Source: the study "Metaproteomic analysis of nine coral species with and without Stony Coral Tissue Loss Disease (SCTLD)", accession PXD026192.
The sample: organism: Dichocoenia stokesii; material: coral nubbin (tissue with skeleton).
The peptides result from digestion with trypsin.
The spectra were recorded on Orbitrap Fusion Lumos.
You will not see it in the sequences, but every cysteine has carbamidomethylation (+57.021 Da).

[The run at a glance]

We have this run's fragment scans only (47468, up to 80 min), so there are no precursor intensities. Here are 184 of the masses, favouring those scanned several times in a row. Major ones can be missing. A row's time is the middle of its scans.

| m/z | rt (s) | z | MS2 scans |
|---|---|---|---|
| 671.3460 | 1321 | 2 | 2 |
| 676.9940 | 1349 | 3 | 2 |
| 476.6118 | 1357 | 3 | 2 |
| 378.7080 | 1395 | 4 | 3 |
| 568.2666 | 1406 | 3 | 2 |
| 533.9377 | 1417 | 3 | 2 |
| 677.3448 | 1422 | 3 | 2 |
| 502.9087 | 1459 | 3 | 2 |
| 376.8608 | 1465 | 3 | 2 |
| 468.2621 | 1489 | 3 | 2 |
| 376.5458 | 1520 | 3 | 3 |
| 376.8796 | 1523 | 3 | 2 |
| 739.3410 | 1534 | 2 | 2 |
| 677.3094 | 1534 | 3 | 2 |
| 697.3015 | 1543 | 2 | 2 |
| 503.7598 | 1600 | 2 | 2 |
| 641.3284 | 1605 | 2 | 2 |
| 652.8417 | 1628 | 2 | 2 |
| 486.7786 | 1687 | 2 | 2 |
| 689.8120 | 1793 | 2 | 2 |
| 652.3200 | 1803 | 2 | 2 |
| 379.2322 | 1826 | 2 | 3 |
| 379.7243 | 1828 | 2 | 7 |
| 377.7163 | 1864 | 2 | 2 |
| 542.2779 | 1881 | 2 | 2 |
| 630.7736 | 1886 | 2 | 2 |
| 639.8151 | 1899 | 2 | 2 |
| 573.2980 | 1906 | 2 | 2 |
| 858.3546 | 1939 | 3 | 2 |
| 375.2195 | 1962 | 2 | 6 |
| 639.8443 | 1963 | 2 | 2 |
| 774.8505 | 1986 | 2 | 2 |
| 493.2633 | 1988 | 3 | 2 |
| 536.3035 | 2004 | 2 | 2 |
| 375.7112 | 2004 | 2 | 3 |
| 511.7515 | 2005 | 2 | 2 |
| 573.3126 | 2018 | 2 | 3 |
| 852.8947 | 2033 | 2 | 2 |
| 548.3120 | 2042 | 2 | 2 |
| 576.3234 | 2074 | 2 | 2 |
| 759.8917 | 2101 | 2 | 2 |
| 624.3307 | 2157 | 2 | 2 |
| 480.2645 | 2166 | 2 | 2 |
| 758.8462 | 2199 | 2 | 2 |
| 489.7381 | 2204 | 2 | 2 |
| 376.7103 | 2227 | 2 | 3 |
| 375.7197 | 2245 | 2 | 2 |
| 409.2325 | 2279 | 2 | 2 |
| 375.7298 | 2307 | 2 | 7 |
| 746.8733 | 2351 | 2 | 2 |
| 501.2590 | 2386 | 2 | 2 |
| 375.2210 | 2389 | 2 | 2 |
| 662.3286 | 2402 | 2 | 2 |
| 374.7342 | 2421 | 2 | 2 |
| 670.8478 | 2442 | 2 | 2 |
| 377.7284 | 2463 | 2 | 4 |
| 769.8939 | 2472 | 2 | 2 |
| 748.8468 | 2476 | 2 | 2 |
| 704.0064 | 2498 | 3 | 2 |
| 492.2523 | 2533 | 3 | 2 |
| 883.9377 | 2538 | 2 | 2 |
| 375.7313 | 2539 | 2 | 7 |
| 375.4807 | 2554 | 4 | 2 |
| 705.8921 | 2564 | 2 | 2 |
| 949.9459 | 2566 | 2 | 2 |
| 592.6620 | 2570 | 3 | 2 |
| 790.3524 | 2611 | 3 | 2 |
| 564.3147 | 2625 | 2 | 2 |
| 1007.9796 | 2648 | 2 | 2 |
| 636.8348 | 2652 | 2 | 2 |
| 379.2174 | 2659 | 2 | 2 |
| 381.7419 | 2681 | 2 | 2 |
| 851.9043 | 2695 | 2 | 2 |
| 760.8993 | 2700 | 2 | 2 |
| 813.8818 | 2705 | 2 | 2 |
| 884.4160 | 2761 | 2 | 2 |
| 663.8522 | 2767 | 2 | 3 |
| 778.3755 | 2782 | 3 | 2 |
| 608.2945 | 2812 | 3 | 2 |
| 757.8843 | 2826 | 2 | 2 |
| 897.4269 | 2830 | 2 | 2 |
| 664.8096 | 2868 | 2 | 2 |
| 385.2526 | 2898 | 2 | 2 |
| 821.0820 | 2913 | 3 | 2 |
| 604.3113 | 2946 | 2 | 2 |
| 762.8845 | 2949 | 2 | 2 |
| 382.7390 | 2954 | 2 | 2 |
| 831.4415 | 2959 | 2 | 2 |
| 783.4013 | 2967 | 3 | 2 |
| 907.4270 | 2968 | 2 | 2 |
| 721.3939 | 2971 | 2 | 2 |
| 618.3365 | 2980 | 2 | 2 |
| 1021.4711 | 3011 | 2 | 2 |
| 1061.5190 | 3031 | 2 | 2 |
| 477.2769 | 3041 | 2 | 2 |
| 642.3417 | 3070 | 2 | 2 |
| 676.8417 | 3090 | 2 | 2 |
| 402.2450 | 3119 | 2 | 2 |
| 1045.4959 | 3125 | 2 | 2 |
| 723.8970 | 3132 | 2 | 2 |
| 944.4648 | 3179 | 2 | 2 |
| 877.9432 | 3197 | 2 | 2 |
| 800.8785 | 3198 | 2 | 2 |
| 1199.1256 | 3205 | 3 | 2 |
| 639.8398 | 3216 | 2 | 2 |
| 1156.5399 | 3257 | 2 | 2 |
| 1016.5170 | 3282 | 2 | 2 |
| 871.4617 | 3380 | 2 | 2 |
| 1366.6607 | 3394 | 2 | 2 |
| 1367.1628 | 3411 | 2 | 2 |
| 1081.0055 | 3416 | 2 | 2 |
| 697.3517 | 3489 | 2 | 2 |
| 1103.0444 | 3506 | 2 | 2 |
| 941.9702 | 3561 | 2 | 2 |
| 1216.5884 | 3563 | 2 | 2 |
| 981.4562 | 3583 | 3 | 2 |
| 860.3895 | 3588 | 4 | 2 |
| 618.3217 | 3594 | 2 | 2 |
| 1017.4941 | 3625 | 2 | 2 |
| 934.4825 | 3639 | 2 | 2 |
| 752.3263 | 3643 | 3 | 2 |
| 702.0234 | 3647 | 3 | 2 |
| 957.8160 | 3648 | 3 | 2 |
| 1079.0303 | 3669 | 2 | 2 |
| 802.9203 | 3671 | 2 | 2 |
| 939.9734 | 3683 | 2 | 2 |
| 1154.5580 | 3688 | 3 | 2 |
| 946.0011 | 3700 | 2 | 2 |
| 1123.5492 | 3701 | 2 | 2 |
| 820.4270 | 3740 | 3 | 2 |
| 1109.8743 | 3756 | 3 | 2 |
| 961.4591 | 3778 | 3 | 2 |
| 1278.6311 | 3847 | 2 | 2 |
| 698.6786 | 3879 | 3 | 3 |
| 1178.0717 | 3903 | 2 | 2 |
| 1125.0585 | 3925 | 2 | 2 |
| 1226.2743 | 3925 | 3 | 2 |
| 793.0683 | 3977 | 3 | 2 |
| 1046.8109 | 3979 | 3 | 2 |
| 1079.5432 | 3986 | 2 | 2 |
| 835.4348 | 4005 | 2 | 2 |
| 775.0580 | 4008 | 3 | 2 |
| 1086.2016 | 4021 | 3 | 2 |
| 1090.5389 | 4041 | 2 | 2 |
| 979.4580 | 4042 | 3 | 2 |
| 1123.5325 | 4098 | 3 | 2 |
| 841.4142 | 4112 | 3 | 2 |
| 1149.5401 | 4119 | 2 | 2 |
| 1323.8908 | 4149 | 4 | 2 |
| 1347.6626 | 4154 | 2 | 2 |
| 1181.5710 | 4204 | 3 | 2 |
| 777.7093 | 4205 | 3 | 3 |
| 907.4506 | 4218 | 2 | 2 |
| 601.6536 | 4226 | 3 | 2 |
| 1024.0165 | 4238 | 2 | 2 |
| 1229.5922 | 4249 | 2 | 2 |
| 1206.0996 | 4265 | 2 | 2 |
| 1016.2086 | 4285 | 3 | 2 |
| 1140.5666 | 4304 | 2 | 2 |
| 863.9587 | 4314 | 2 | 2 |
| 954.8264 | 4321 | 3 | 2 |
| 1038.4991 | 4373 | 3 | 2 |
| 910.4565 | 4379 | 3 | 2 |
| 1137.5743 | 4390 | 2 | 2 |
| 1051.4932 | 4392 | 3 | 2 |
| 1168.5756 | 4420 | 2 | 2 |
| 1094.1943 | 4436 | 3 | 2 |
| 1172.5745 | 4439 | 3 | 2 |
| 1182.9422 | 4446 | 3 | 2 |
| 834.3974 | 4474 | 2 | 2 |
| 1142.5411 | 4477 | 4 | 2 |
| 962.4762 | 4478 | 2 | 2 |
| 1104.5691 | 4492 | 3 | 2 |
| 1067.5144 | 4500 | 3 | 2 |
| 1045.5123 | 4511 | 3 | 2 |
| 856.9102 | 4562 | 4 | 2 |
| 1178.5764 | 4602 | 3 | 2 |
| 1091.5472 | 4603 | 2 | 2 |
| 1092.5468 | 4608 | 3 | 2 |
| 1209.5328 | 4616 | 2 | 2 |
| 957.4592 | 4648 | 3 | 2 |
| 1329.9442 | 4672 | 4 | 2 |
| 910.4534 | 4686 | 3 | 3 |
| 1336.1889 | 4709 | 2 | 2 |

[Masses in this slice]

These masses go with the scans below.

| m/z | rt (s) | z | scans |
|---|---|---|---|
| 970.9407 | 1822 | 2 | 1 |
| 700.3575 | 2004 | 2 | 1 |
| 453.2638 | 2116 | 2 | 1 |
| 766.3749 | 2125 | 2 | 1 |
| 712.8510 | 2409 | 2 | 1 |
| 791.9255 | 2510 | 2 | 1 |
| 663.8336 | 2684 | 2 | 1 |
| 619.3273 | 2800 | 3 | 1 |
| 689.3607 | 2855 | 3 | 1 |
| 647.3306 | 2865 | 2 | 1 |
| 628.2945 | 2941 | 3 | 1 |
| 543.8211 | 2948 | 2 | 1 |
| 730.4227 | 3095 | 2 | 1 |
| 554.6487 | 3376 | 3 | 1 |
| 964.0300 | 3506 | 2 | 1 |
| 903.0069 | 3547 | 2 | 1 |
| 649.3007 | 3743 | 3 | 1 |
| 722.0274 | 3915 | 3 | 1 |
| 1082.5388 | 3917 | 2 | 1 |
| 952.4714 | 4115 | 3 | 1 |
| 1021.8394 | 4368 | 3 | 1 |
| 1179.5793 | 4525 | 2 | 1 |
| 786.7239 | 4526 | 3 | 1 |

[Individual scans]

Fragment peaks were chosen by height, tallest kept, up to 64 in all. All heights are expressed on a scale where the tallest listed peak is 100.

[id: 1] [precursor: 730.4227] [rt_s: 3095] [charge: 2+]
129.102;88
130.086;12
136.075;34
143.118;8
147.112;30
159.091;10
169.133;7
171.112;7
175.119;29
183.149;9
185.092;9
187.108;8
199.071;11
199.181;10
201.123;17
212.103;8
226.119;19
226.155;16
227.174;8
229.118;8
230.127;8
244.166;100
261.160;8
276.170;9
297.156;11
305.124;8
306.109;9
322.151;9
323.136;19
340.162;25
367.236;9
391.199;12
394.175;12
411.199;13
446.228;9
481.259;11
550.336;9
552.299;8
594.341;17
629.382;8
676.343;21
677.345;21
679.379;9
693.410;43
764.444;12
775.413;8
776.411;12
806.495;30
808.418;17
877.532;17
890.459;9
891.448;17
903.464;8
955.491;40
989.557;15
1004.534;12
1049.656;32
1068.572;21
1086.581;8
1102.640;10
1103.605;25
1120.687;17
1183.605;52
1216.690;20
Suggested sequence: NPQAPVHFLVIPK [99%]
Peak assignments: 129.102 is y1-H2O | 130.086 is y1-NH3 | 147.112 is y1 | 212.103 is b2 | 226.155 is y2-H2O | 244.166 is y2 | 297.156 is internal PQA | 322.151 is b3-H2O | 323.136 is b3-NH3 | 340.162 is b3 | 394.175 is b4-NH3 | 411.199 is b4 | 446.228 is b8^2+ | 481.259 is internal PVHF | 552.299 is b10^2+ | 594.341 is internal PVHFL | 693.410 is internal PVHFLV | 891.448 is b8 | 1004.534 is b9 | 1049.656 is y9 | 1086.581 is b10-NH3 | 1103.605 is b10 | 1120.687 is y10 | 1216.690 is b11

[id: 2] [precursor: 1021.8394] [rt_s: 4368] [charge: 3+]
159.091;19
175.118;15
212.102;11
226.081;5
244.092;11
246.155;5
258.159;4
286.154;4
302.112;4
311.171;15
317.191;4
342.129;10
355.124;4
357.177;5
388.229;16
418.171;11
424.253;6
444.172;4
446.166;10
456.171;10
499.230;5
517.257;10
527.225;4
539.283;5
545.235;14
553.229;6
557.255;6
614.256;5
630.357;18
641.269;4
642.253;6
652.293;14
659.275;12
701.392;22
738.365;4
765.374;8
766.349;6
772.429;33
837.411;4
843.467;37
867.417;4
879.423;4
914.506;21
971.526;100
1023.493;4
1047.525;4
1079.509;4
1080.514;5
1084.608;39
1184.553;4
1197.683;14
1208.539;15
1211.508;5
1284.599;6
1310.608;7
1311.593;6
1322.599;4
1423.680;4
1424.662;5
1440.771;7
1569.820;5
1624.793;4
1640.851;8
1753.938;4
Suggested sequence: GSDWVNPEDPNVIAENELLGAAAAIEAAAR [99%]
Peak assignments: 159.091 is immonium W | 175.118 is y1 | 212.102 is internal NP | 226.081 is internal EN-H2O | 244.092 is internal EN | 246.155 is y2 | 258.159 is internal WV-CO | 286.154 is internal WV | 302.112 is internal DW | 311.171 is internal VNP | 317.191 is y3 | 342.129 is internal PED | 357.177 is internal NEL | 388.229 is y4 | 418.171 is a4 | 424.253 is internal PNVI | 444.172 is internal AENE | 446.166 is b4 | 456.171 is internal NPED | 527.225 is b5-H2O | 545.235 is b5 | 630.357 is y6 | 641.269 is b6-H2O | 642.253 is b6-NH3 | 652.293 is internal PEDPNV | 659.275 is b6 | 701.392 is y7 | 772.429 is y8 | 843.467 is y9 | 914.506 is y10 | 971.526 is y11 | 1084.608 is y12 | 1197.683 is y13 | 1440.771 is y15 | 1569.820 is y16 | 1640.851 is y17 | 1753.938 is y18

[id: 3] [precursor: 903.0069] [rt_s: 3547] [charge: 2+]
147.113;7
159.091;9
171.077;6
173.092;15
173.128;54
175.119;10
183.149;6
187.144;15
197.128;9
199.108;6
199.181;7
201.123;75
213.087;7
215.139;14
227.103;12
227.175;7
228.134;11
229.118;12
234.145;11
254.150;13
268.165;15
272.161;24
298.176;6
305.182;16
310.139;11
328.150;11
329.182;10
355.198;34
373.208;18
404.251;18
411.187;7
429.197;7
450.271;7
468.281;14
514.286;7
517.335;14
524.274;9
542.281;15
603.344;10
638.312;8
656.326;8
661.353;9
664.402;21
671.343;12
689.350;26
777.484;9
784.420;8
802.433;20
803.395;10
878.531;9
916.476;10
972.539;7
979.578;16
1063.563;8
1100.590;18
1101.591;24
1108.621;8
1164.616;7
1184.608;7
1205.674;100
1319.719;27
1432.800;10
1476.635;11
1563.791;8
Suggested sequence: TVATLNPETTLFIVASK [99%]
Peak assignments: 147.113 is y1 | 173.092 is internal AT | 173.128 is a2 | 187.144 is internal TL-CO | 197.128 is internal TL-H2O | 199.108 is internal PE-CO | 201.123 is b2 | 215.139 is internal TL | 227.103 is internal PE | 228.134 is internal LN | 234.145 is y2 | 254.150 is b3-H2O | 272.161 is b3 | 305.182 is y3 | 310.139 is internal PET-H2O | 328.150 is internal PET | 329.182 is internal TLN | 355.198 is b4-H2O | 373.208 is b4 | 404.251 is y4 | 429.197 is internal PETT | 468.281 is b5-H2O | 517.335 is y5 | 542.281 is internal PETTL | 603.344 is y11^2+ | 664.402 is y6 | 689.350 is internal PETTLF | 777.484 is y7 | 878.531 is y8 | 979.578 is y9 | 1108.621 is y10 | 1205.674 is y11 | 1319.719 is y12 | 1432.800 is y13

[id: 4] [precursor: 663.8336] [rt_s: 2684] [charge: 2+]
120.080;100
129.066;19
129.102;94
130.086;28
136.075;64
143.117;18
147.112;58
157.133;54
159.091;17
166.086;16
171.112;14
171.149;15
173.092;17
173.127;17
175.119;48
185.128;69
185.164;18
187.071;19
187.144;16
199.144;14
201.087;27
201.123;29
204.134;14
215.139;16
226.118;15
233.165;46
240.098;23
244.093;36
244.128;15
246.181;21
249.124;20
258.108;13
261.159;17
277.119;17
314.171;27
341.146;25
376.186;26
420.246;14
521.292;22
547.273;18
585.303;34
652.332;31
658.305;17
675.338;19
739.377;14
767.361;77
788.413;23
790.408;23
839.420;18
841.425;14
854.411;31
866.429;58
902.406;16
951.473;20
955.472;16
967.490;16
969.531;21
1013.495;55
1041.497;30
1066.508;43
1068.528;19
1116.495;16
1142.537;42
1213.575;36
Suggested sequence: LAEFVDMTSSVK [99%]
Peak assignments: 120.080 is immonium F | 129.102 is y1-H2O | 130.086 is y1-NH3 | 147.112 is y1 | 157.133 is a2 | 185.128 is b2 | 246.181 is y2 | 314.171 is b3 | 376.186 is internal EFV | 420.246 is y4 | 521.292 is y5 | 652.332 is y6 | 675.338 is b6 | 767.361 is y7 | 866.429 is y8 | 1013.495 is y9 | 1142.537 is y10 | 1213.575 is y11

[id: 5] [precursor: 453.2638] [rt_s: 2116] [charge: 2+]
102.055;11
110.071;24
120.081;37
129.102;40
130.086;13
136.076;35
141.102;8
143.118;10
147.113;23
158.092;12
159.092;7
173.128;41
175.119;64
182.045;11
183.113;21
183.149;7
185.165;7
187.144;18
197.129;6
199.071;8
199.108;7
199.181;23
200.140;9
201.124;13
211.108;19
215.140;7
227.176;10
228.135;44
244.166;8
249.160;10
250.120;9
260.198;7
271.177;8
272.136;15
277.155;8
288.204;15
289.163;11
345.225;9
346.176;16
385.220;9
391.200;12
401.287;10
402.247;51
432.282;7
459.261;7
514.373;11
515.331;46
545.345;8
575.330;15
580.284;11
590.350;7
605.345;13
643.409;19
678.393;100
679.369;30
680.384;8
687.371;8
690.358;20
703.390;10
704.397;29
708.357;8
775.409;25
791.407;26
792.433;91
Suggested sequence: INYLLNR [99%]
Peak assignments: 136.076 is immonium Y | 158.092 is y1-NH3 | 175.119 is y1 | 199.181 is internal LL-CO | 200.140 is a2 | 211.108 is b2-NH3 | 227.176 is internal LL | 228.135 is b2 | 249.160 is internal YL-CO | 272.136 is y2-NH3 | 277.155 is internal YL | 289.163 is y2 | 385.220 is y3-NH3 | 391.200 is b3 | 402.247 is y3 | 515.331 is y4 | 678.393 is y5 | 775.409 is y6-NH3 | 792.433 is y6

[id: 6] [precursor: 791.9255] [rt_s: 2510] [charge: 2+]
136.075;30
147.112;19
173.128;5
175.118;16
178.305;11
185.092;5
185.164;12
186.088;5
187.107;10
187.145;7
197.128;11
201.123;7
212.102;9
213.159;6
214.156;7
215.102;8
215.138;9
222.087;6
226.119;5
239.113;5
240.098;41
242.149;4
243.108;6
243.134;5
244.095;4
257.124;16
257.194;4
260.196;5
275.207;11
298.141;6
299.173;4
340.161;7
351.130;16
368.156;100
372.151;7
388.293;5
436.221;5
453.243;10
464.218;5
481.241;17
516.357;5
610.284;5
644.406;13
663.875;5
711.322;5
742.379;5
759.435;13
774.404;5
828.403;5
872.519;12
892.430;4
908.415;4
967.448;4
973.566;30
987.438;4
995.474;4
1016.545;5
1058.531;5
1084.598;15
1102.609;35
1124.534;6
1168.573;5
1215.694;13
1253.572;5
Suggested sequence: [Gln->pyro-Glu]-QQQIETLDQQLKK [99%]
Peak assignments: 147.112 is y1 | 187.145 is internal TL-CO | 197.128 is internal TL-H2O | 212.102 is a2 | 214.156 is internal QI-CO | 215.138 is internal TL | 222.087 is b2-H2O | 240.098 is b2 | 242.149 is internal QI | 243.134 is internal IE | 257.124 is internal QQ | 275.207 is y2 | 340.161 is a3 | 351.130 is b3-NH3 | 368.156 is b3 | 372.151 is internal DQQ | 388.293 is y3 | 453.243 is a4 | 464.218 is b4-NH3 | 481.241 is b4 | 516.357 is y4 | 610.284 is b5 | 644.406 is y5 | 663.875 is y11-NH3^2+ | 711.322 is b6 | 759.435 is y6 | 872.519 is y7 | 973.566 is y8 | 1084.598 is y9-H2O | 1102.609 is y9 | 1215.694 is y10

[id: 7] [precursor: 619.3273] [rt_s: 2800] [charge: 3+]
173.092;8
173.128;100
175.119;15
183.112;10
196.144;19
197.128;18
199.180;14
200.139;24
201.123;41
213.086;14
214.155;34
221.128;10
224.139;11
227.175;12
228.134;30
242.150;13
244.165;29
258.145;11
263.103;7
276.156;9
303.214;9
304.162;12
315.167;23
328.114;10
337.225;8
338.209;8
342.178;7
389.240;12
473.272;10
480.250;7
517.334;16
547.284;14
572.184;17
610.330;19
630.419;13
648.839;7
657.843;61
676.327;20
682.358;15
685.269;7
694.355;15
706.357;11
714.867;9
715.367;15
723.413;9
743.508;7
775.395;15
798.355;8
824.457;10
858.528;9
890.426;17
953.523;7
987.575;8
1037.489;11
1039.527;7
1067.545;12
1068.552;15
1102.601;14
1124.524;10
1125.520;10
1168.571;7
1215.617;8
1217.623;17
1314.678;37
Suggested sequence: SLNLNPDDEDIVK[Methyl]IEK [40%]; or SLNLNPDDED[Methyl]IVKIEK [20%]
Peak assignments, assuming the first: 173.128 is a2 | 183.112 is b2-H2O | 201.123 is b2 | 258.145 is y2-H2O | 276.156 is y2 | 315.167 is b3 | 328.114 is internal PDD | 342.178 is internal NLN | 389.240 is y3 | 572.184 is internal PDDED | 630.419 is y5 | 648.839 is y11-H2O^2+ | 657.843 is y11^2+ | 685.269 is internal PDDEDI | 706.357 is y12-NH3^2+ | 714.867 is y12^2+ | 715.367 is y12^2+ iso1 | 743.508 is y6 | 858.528 is y7 | 987.575 is y8 | 1102.601 is y9 | 1217.623 is y10 | 1314.678 is y11

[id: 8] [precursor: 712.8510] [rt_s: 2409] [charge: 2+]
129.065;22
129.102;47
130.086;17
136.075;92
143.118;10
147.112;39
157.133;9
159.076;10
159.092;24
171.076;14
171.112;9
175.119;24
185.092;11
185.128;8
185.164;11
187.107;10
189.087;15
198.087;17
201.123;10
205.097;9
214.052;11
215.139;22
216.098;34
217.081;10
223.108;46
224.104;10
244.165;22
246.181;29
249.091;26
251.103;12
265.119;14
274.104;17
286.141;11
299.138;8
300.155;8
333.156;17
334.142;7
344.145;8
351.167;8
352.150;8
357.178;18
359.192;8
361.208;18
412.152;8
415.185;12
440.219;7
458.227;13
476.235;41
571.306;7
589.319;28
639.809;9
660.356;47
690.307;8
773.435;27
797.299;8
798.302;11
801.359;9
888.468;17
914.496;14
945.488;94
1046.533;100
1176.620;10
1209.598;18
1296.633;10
Suggested sequence: GASYTGDIAIDDVK [99%]
Peak assignments: 129.065 is b2 | 129.102 is y1-H2O | 130.086 is y1-NH3 | 136.075 is immonium Y | 147.112 is y1 | 157.133 is internal IA-CO | 159.076 is internal AS | 185.128 is internal IA | 198.087 is b3-H2O | 216.098 is b3 | 223.108 is internal SY-CO | 246.181 is y2 | 251.103 is internal SY | 265.119 is internal YT | 274.104 is internal TGD | 286.141 is internal GDI | 300.155 is internal DIA | 334.142 is internal SYT-H2O | 344.145 is internal IDD | 352.150 is internal SYT | 357.178 is internal GDIA | 361.208 is y3 | 415.185 is internal AIDD | 458.227 is y4-H2O | 476.235 is y4 | 571.306 is y5-H2O | 589.319 is y5 | 639.809 is y12-H2O^2+ | 660.356 is y6 | 773.435 is y7 | 888.468 is y8 | 945.488 is y9 | 1046.533 is y10 | 1209.598 is y11 | 1296.633 is y12

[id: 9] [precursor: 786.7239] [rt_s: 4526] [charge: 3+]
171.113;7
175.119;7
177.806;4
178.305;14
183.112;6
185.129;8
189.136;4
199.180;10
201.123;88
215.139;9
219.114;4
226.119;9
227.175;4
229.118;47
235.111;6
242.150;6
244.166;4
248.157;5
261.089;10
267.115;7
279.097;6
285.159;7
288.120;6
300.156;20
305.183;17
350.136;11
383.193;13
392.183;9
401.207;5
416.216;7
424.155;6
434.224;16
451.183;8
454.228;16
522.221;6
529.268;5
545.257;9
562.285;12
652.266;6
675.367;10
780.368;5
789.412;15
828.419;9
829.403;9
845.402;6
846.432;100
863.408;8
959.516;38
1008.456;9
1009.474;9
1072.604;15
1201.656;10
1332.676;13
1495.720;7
Suggested sequence: DLATAYDIYMELIGNLQEGTK [99%]
Peak assignments: 171.113 is internal IG | 185.129 is internal LA | 199.180 is internal LI-CO | 201.123 is a2 | 227.175 is internal LI | 229.118 is b2 | 242.150 is internal LQ | 248.157 is y2 | 261.089 is internal ME | 279.097 is internal YD | 288.120 is internal EGT | 300.156 is b3 | 305.183 is y3 | 350.136 is internal AYD | 383.193 is b4-H2O | 392.183 is internal YDI | 401.207 is b4 | 416.216 is y4-H2O | 424.155 is internal YME | 434.224 is y4 | 451.183 is internal TAYD | 454.228 is b5-H2O | 545.257 is y5-NH3 | 562.285 is y5 | 675.367 is y6 | 789.412 is y7 | 828.419 is y8-H2O | 829.403 is y8-NH3 | 845.402 is b8-H2O | 846.432 is y8 | 863.408 is b8 | 959.516 is y9 | 1008.456 is b9-H2O | 1072.604 is y10 | 1201.656 is y11 | 1332.676 is y12 | 1495.720 is y13

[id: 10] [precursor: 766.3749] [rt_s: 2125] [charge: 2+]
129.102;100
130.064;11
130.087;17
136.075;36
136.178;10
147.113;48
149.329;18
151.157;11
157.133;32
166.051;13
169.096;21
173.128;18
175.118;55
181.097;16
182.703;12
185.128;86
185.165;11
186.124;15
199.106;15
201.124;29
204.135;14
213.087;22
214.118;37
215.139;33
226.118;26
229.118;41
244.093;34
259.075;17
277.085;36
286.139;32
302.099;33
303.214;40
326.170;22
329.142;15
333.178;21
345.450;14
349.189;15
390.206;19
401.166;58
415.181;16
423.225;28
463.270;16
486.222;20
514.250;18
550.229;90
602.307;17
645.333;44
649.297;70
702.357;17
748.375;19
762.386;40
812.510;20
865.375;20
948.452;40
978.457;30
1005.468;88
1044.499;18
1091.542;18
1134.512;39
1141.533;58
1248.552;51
Suggested sequence: LAVNEGGEIVCGEGK [99%]
Peak assignments: 129.102 is y1-H2O | 130.087 is y1-NH3 | 147.113 is y1 | 157.133 is a2 | 185.128 is b2 | 186.124 is y2-H2O | 204.135 is y2 | 244.093 is internal EGG | 333.178 is y3 | 390.206 is y4 | 550.229 is y5 | 649.297 is y6 | 762.386 is y7 | 948.452 is y9 | 1005.468 is y10 | 1134.512 is y11 | 1248.552 is y12

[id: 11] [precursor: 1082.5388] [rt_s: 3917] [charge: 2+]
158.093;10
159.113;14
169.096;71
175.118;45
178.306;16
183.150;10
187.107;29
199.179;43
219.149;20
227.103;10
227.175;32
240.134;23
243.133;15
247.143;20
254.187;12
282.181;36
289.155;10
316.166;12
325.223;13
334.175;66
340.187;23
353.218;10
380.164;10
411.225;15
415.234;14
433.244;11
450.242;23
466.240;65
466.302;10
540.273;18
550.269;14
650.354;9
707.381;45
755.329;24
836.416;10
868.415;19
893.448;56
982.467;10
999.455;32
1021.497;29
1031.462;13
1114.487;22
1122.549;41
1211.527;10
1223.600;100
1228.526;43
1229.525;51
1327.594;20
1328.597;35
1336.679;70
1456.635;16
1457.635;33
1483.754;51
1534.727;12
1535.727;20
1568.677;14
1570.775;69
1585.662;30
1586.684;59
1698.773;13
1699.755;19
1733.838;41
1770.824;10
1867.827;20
Suggested sequence: LIAPAIEEVNDMLSSN[Deamidated]AGYR [98%]
Peak assignments: 158.093 is y1-NH3 | 175.118 is y1 | 199.179 is a2 | 227.175 is b2 | 240.134 is internal APA | 282.181 is internal IAP | 353.218 is internal IAPA | 411.225 is internal PAIE | 466.240 is y4 | 466.302 is b5 | 755.329 is y7 | 868.415 is y8 | 999.455 is y9 | 1114.487 is y10 | 1228.526 is y11 | 1229.525 is y11 iso1 | 1327.594 is y12 | 1456.635 is y13 | 1698.773 is y15

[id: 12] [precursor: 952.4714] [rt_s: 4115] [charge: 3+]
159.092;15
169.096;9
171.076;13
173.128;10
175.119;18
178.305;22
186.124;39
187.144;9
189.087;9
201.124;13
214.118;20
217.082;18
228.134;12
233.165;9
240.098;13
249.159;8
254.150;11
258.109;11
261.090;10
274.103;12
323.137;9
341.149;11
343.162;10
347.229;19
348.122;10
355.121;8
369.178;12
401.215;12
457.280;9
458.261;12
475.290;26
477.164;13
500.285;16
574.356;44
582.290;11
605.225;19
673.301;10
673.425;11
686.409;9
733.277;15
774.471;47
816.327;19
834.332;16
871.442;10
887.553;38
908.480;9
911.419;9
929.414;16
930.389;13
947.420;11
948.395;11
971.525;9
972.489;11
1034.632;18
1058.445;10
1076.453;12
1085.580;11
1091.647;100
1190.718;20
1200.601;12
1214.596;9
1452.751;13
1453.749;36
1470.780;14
Suggested sequence: TDMEQQTIEGASTSDAVGFITVVQSLK [99%]
Peak assignments: 173.128 is internal TV-CO | 189.087 is a2 | 201.124 is internal TV | 217.082 is b2 | 228.134 is internal VQ | 240.098 is internal EQ-H2O | 258.109 is internal EQ | 261.090 is internal ME | 274.103 is internal SDA | 343.162 is internal DAVG | 347.229 is y3 | 348.122 is b3 | 457.280 is y4-H2O | 458.261 is y4-NH3 | 475.290 is y4 | 477.164 is b4 | 574.356 is y5 | 605.225 is b5 | 673.425 is y6 | 733.277 is b6 | 774.471 is y7 | 816.327 is b7-H2O | 834.332 is b7 | 887.553 is y8 | 929.414 is b8-H2O | 930.389 is b8-NH3 | 947.420 is b8 | 1034.632 is y9 | 1058.445 is b9-H2O | 1076.453 is b9 | 1091.647 is y10 | 1190.718 is y11

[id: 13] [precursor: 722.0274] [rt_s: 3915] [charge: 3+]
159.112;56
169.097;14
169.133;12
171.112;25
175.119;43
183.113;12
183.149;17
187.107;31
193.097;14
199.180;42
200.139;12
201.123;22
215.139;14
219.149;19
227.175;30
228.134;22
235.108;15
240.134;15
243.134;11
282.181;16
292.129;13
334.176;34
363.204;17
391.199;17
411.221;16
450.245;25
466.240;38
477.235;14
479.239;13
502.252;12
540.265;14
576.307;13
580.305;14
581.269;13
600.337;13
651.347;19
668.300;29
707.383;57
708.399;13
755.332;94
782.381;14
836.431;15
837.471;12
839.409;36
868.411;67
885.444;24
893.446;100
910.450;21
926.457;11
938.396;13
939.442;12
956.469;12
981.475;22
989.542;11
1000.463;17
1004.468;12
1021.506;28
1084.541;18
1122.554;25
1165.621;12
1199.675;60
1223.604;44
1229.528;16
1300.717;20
Same neutral mass as scan 11, at another charge and at about the same time. The peaks in common include scan 11's b2, y1, y4, y7 and y8.
Suggested sequence: LIAPAIEEVNDMLSSN[Deamidated]AGYR [90%]
Peak assignments: 175.119 is y1 | 199.180 is a2 | 227.175 is b2 | 240.134 is internal APA | 282.181 is internal IAP | 292.129 is internal AGY | 411.221 is internal PAIE | 466.240 is y4 | 540.265 is internal PAIEE | 581.269 is y5 | 668.300 is y6 | 755.332 is y7 | 837.471 is b8 | 868.411 is y8

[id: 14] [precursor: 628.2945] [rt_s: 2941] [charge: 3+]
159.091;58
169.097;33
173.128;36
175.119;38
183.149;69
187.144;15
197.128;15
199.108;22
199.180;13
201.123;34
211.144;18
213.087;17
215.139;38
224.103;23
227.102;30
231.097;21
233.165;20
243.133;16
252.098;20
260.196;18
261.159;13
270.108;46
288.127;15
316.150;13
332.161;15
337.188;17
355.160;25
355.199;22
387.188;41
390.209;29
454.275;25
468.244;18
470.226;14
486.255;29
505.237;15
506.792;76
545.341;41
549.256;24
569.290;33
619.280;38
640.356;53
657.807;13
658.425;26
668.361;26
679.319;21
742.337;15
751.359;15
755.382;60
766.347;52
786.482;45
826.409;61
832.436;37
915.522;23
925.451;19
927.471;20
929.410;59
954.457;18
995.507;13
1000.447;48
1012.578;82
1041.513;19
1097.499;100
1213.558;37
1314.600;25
Suggested sequence: N[Deamidated]GPIWTGDNTADWGHLK [95%]
Peak assignments: 159.091 is immonium W | 252.098 is b3-H2O | 260.196 is y2 | 270.108 is b3 | 454.275 is y4 | 640.356 is y5 | 657.807 is y12^2+ | 742.337 is y13-NH3^2+ | 755.382 is y6 | 927.471 is y8 | 1041.513 is y9 | 1213.558 is y11 | 1314.600 is y12

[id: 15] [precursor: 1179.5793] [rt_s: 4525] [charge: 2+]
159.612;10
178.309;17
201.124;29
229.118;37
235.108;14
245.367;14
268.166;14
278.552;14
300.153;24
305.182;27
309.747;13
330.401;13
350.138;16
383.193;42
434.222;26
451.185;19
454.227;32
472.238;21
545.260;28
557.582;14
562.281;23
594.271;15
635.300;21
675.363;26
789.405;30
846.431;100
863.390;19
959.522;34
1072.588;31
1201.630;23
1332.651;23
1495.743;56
Same neutral mass as scan 9, at another charge and at about the same time. Shared peaks include that scan's y5, y6, y7, y8, y9, y10, y11 and y13.
Suggested sequence: DLATAYDIYMELIGNLQEGTK [99%]
Peak assignments: 201.124 is a2 | 229.118 is b2 | 235.108 is internal AY | 300.153 is b3 | 305.182 is y3 | 383.193 is b4-H2O | 434.222 is y4 | 454.227 is b5-H2O | 472.238 is b5 | 545.260 is y5-NH3 | 562.281 is y5 | 635.300 is b6 | 675.363 is y6 | 789.405 is y7 | 846.431 is y8 | 959.522 is y9 | 1072.588 is y10 | 1201.630 is y11 | 1495.743 is y13

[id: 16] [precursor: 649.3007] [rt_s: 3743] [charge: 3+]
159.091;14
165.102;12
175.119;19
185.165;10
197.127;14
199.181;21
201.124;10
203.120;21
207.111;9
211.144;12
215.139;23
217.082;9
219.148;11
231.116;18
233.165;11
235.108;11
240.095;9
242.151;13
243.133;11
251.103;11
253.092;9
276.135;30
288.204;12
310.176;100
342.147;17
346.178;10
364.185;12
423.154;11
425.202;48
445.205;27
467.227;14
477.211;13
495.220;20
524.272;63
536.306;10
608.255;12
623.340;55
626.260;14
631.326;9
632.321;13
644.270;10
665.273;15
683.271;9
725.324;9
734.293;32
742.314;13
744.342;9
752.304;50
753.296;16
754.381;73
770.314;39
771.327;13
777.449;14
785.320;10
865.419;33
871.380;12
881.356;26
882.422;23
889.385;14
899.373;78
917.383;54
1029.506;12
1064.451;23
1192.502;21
Suggested sequence: ELDHMGSFFQMVVDYK [99%]
Peak assignments: 203.120 is internal MV-CO | 207.111 is internal SF-CO | 215.139 is a2 | 231.116 is internal MV | 235.108 is internal SF | 243.133 is b2 | 253.092 is internal DH | 276.135 is internal FQ | 310.176 is y2 | 342.147 is b6^2+ | 425.202 is y3 | 467.227 is a4 | 477.211 is b4-H2O | 495.220 is b4 | 524.272 is y4 | 608.255 is b5-H2O | 623.340 is y5 | 626.260 is b5 | 665.273 is b6-H2O | 742.314 is a7 | 752.304 is b7-H2O | 754.381 is y6 | 770.314 is b7 | 865.419 is y7-NH3 | 889.385 is a8 | 899.373 is b8-H2O | 917.383 is b8 | 1029.506 is y8 | 1064.451 is b9 | 1192.502 is b10

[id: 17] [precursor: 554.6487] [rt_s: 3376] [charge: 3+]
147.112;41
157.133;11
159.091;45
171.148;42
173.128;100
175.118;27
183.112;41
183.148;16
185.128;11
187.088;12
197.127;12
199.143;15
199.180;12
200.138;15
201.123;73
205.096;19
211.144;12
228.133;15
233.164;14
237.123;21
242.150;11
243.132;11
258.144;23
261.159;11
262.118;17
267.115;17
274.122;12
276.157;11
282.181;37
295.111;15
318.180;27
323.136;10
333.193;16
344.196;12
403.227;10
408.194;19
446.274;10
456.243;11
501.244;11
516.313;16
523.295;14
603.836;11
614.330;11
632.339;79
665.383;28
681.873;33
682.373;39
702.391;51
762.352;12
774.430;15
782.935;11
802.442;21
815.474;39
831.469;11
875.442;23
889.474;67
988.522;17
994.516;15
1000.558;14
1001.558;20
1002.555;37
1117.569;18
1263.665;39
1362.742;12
Suggested sequence: VTVVGGFISHYLLEK [99%]
Peak assignments: 147.112 is y1 | 171.148 is internal VV-CO | 173.128 is a2 | 183.112 is b2-H2O | 199.143 is internal VV | 201.123 is b2 | 205.096 is internal GF | 233.164 is internal FI-CO | 243.132 is internal LE | 258.144 is y2-H2O | 261.159 is internal FI | 262.118 is internal GGF | 276.157 is y2 | 282.181 is b3-H2O | 318.180 is internal GFI | 333.193 is y5^2+ | 501.244 is internal ISHY | 632.339 is y11^2+ | 665.383 is y5 | 681.873 is y12^2+ | 682.373 is y12^2+ iso1 | 802.442 is y6 | 831.469 is prec^2+ | 889.474 is y7 | 1002.555 is y8 | 1263.665 is y11 | 1362.742 is y12

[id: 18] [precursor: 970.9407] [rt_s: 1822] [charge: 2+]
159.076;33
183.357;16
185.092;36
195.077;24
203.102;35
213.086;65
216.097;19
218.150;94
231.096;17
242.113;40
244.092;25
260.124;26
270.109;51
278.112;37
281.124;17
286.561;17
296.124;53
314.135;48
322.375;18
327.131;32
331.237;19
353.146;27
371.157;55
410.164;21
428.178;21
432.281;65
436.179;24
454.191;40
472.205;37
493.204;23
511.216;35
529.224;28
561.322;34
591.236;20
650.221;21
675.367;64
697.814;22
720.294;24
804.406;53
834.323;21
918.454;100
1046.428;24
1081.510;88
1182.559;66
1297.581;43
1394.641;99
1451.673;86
Suggested sequence: ETTGTGPN[Deamidated]TYNENETIAK [98%]
Peak assignments: 159.076 is internal TG | 203.102 is a2 | 213.086 is b2-H2O | 216.097 is internal GTG | 218.150 is y2 | 231.096 is b2 | 242.113 is internal TTG-H2O | 244.092 is internal NE | 260.124 is internal TTG | 270.109 is internal GPN[Deamidated] | 278.112 is internal YN | 314.135 is b3-H2O | 331.237 is y3 | 371.157 is b4-H2O | 432.281 is y4 | 472.205 is b5-H2O | 529.224 is b6-H2O | 561.322 is y5 | 591.236 is internal PN[Deamidated]TYN | 675.367 is y6 | 697.814 is y12^2+ | 804.406 is y7 | 918.454 is y8 | 1081.510 is y9 | 1182.559 is y10 | 1297.581 is y11 | 1394.641 is y12 | 1451.673 is y13

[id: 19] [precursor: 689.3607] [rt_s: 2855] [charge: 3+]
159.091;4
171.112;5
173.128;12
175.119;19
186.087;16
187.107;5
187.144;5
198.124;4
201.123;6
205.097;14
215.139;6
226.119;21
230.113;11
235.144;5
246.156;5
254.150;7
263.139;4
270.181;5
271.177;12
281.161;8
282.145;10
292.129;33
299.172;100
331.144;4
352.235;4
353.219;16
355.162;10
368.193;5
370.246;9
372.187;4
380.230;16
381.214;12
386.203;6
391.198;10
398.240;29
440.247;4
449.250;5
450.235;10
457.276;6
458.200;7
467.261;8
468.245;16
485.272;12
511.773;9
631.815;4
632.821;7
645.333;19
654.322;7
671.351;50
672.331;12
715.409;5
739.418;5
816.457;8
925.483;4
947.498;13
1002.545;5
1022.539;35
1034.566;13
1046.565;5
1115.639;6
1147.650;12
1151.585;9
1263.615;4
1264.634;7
Suggested sequence: SLGVSFVPQEPGEHQISVR [85%]
Peak assignments: 173.128 is a2 | 175.119 is y1 | 201.123 is b2 | 457.276 is y4-NH3 | 511.773 is y9^2+ | 631.815 is y11-NH3^2+ | 739.418 is y6 | 925.483 is y8 | 1022.539 is y9 | 1151.585 is y10

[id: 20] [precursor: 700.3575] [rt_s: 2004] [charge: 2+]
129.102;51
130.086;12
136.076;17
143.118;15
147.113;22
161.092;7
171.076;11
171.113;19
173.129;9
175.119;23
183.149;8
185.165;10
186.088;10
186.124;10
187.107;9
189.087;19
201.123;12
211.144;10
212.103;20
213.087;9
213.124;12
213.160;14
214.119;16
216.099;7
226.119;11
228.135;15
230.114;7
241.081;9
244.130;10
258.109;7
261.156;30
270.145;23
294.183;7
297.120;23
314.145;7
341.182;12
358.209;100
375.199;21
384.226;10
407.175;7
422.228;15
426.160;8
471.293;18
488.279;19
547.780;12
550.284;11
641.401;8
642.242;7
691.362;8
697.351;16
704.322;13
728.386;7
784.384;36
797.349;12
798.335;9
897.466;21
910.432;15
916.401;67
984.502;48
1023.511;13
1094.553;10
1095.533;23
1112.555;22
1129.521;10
Suggested sequence: TSVQSLSFQSSTK [99%]
Peak assignments: 129.102 is y1-H2O | 130.086 is y1-NH3 | 147.113 is y1 | 161.092 is a2 | 171.076 is b2-H2O | 189.087 is b2 | 270.145 is b3-H2O | 422.228 is y4 | 547.780 is y10-H2O^2+ | 550.284 is y5 | 697.351 is y6 | 784.384 is y7 | 897.466 is y8 | 984.502 is y9 | 1094.553 is y10-H2O | 1095.533 is y10-NH3 | 1112.555 is y10

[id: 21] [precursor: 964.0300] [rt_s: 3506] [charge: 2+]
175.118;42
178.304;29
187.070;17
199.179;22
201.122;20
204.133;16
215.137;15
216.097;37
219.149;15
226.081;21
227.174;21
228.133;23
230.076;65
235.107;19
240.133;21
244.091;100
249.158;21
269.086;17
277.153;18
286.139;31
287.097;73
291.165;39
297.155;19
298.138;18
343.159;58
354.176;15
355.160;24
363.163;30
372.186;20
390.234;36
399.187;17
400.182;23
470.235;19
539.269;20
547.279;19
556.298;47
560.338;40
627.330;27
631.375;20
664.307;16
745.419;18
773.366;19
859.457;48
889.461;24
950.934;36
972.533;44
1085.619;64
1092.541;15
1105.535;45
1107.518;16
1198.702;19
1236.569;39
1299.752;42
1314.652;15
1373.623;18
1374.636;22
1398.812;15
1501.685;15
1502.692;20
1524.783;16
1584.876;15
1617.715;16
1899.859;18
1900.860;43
Suggested sequence: unidentified

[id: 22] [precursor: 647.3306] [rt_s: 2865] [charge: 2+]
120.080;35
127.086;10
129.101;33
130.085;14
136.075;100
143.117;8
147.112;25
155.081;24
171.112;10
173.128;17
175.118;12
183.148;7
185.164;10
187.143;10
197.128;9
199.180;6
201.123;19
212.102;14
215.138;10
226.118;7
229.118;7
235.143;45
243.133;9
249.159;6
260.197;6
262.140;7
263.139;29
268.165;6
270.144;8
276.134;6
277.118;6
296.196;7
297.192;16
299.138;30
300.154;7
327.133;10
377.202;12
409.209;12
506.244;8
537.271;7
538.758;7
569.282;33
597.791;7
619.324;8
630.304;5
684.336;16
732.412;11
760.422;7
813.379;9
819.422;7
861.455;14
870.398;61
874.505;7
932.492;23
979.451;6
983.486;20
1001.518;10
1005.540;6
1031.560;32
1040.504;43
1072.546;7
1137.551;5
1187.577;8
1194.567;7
Suggested sequence: VGPGLGEFQFDK [99%]
Peak assignments: 120.080 is immonium F | 129.101 is a2 | 130.085 is y1-NH3 | 147.112 is y1 | 212.102 is internal GPG | 262.140 is y2 | 268.165 is internal PGL | 300.154 is internal LGE | 409.209 is y3 | 537.271 is y4 | 569.282 is y10^2+ | 597.791 is y11^2+ | 684.336 is y5 | 813.379 is y6 | 870.398 is y7 | 983.486 is y8 | 1040.504 is y9 | 1137.551 is y10 | 1194.567 is y11

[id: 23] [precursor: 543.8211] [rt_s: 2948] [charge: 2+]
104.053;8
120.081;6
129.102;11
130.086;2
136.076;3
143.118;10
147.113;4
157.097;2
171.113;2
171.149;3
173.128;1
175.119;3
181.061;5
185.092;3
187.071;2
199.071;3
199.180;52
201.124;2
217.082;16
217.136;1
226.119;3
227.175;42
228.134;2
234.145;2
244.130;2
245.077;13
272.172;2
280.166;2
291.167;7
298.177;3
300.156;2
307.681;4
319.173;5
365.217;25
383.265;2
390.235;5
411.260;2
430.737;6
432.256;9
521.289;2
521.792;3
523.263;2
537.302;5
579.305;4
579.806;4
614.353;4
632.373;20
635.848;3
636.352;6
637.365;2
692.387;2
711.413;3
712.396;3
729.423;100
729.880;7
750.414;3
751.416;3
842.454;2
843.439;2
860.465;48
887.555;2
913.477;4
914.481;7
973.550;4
Suggested sequence: LIMPSLISGR [99%]
Peak assignments: 104.053 is immonium M | 157.097 is internal PS-CO | 173.128 is internal SL-CO | 175.119 is y1 | 185.092 is internal PS | 199.180 is a2 | 201.124 is internal SL | 227.175 is b2 | 280.166 is internal PSL-H2O | 298.177 is internal PSL | 319.173 is y3 | 365.217 is y7^2+ | 411.260 is internal PSLI | 430.737 is y8^2+ | 432.256 is y4 | 632.373 is y6 | 711.413 is y7-H2O | 712.396 is y7-NH3 | 729.423 is y7 | 842.454 is y8-H2O | 843.439 is y8-NH3 | 860.465 is y8 | 973.550 is y9

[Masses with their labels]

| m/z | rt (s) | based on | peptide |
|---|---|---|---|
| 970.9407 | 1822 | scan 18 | ETTGTGPN[Deamidated]TYNENETIAK |
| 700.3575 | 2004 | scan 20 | TSVQSLSFQSSTK |
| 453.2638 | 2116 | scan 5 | INYLLNR |
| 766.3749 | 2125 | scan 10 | LAVNEGGEIVCGEGK |
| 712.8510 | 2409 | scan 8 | GASYTGDIAIDDVK |
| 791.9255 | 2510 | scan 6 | [Gln->pyro-Glu]-QQQIETLDQQLKK |
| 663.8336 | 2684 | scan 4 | LAEFVDMTSSVK |
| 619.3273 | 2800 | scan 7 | SLNLNPDDEDIVK[Methyl]IEK (only a guess) |
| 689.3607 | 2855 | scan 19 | SLGVSFVPQEPGEHQISVR |
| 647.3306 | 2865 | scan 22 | VGPGLGEFQFDK |
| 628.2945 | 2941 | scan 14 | N[Deamidated]GPIWTGDNTADWGHLK |
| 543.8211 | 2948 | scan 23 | LIMPSLISGR |
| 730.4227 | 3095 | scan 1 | NPQAPVHFLVIPK |
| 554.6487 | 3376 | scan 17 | VTVVGGFISHYLLEK |
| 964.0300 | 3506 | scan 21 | unknown |
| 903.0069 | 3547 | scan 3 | TVATLNPETTLFIVASK |
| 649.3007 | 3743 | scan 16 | ELDHMGSFFQMVVDYK |
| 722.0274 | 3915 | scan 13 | LIAPAIEEVNDMLSSN[Deamidated]AGYR |
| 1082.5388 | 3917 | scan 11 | LIAPAIEEVNDMLSSN[Deamidated]AGYR |
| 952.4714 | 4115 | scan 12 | TDMEQQTIEGASTSDAVGFITVVQSLK |
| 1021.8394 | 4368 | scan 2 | GSDWVNPEDPNVIAENELLGAAAAIEAAAR |
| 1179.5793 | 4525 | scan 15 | DLATAYDIYMELIGNLQEGTK |
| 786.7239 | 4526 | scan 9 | DLATAYDIYMELIGNLQEGTK |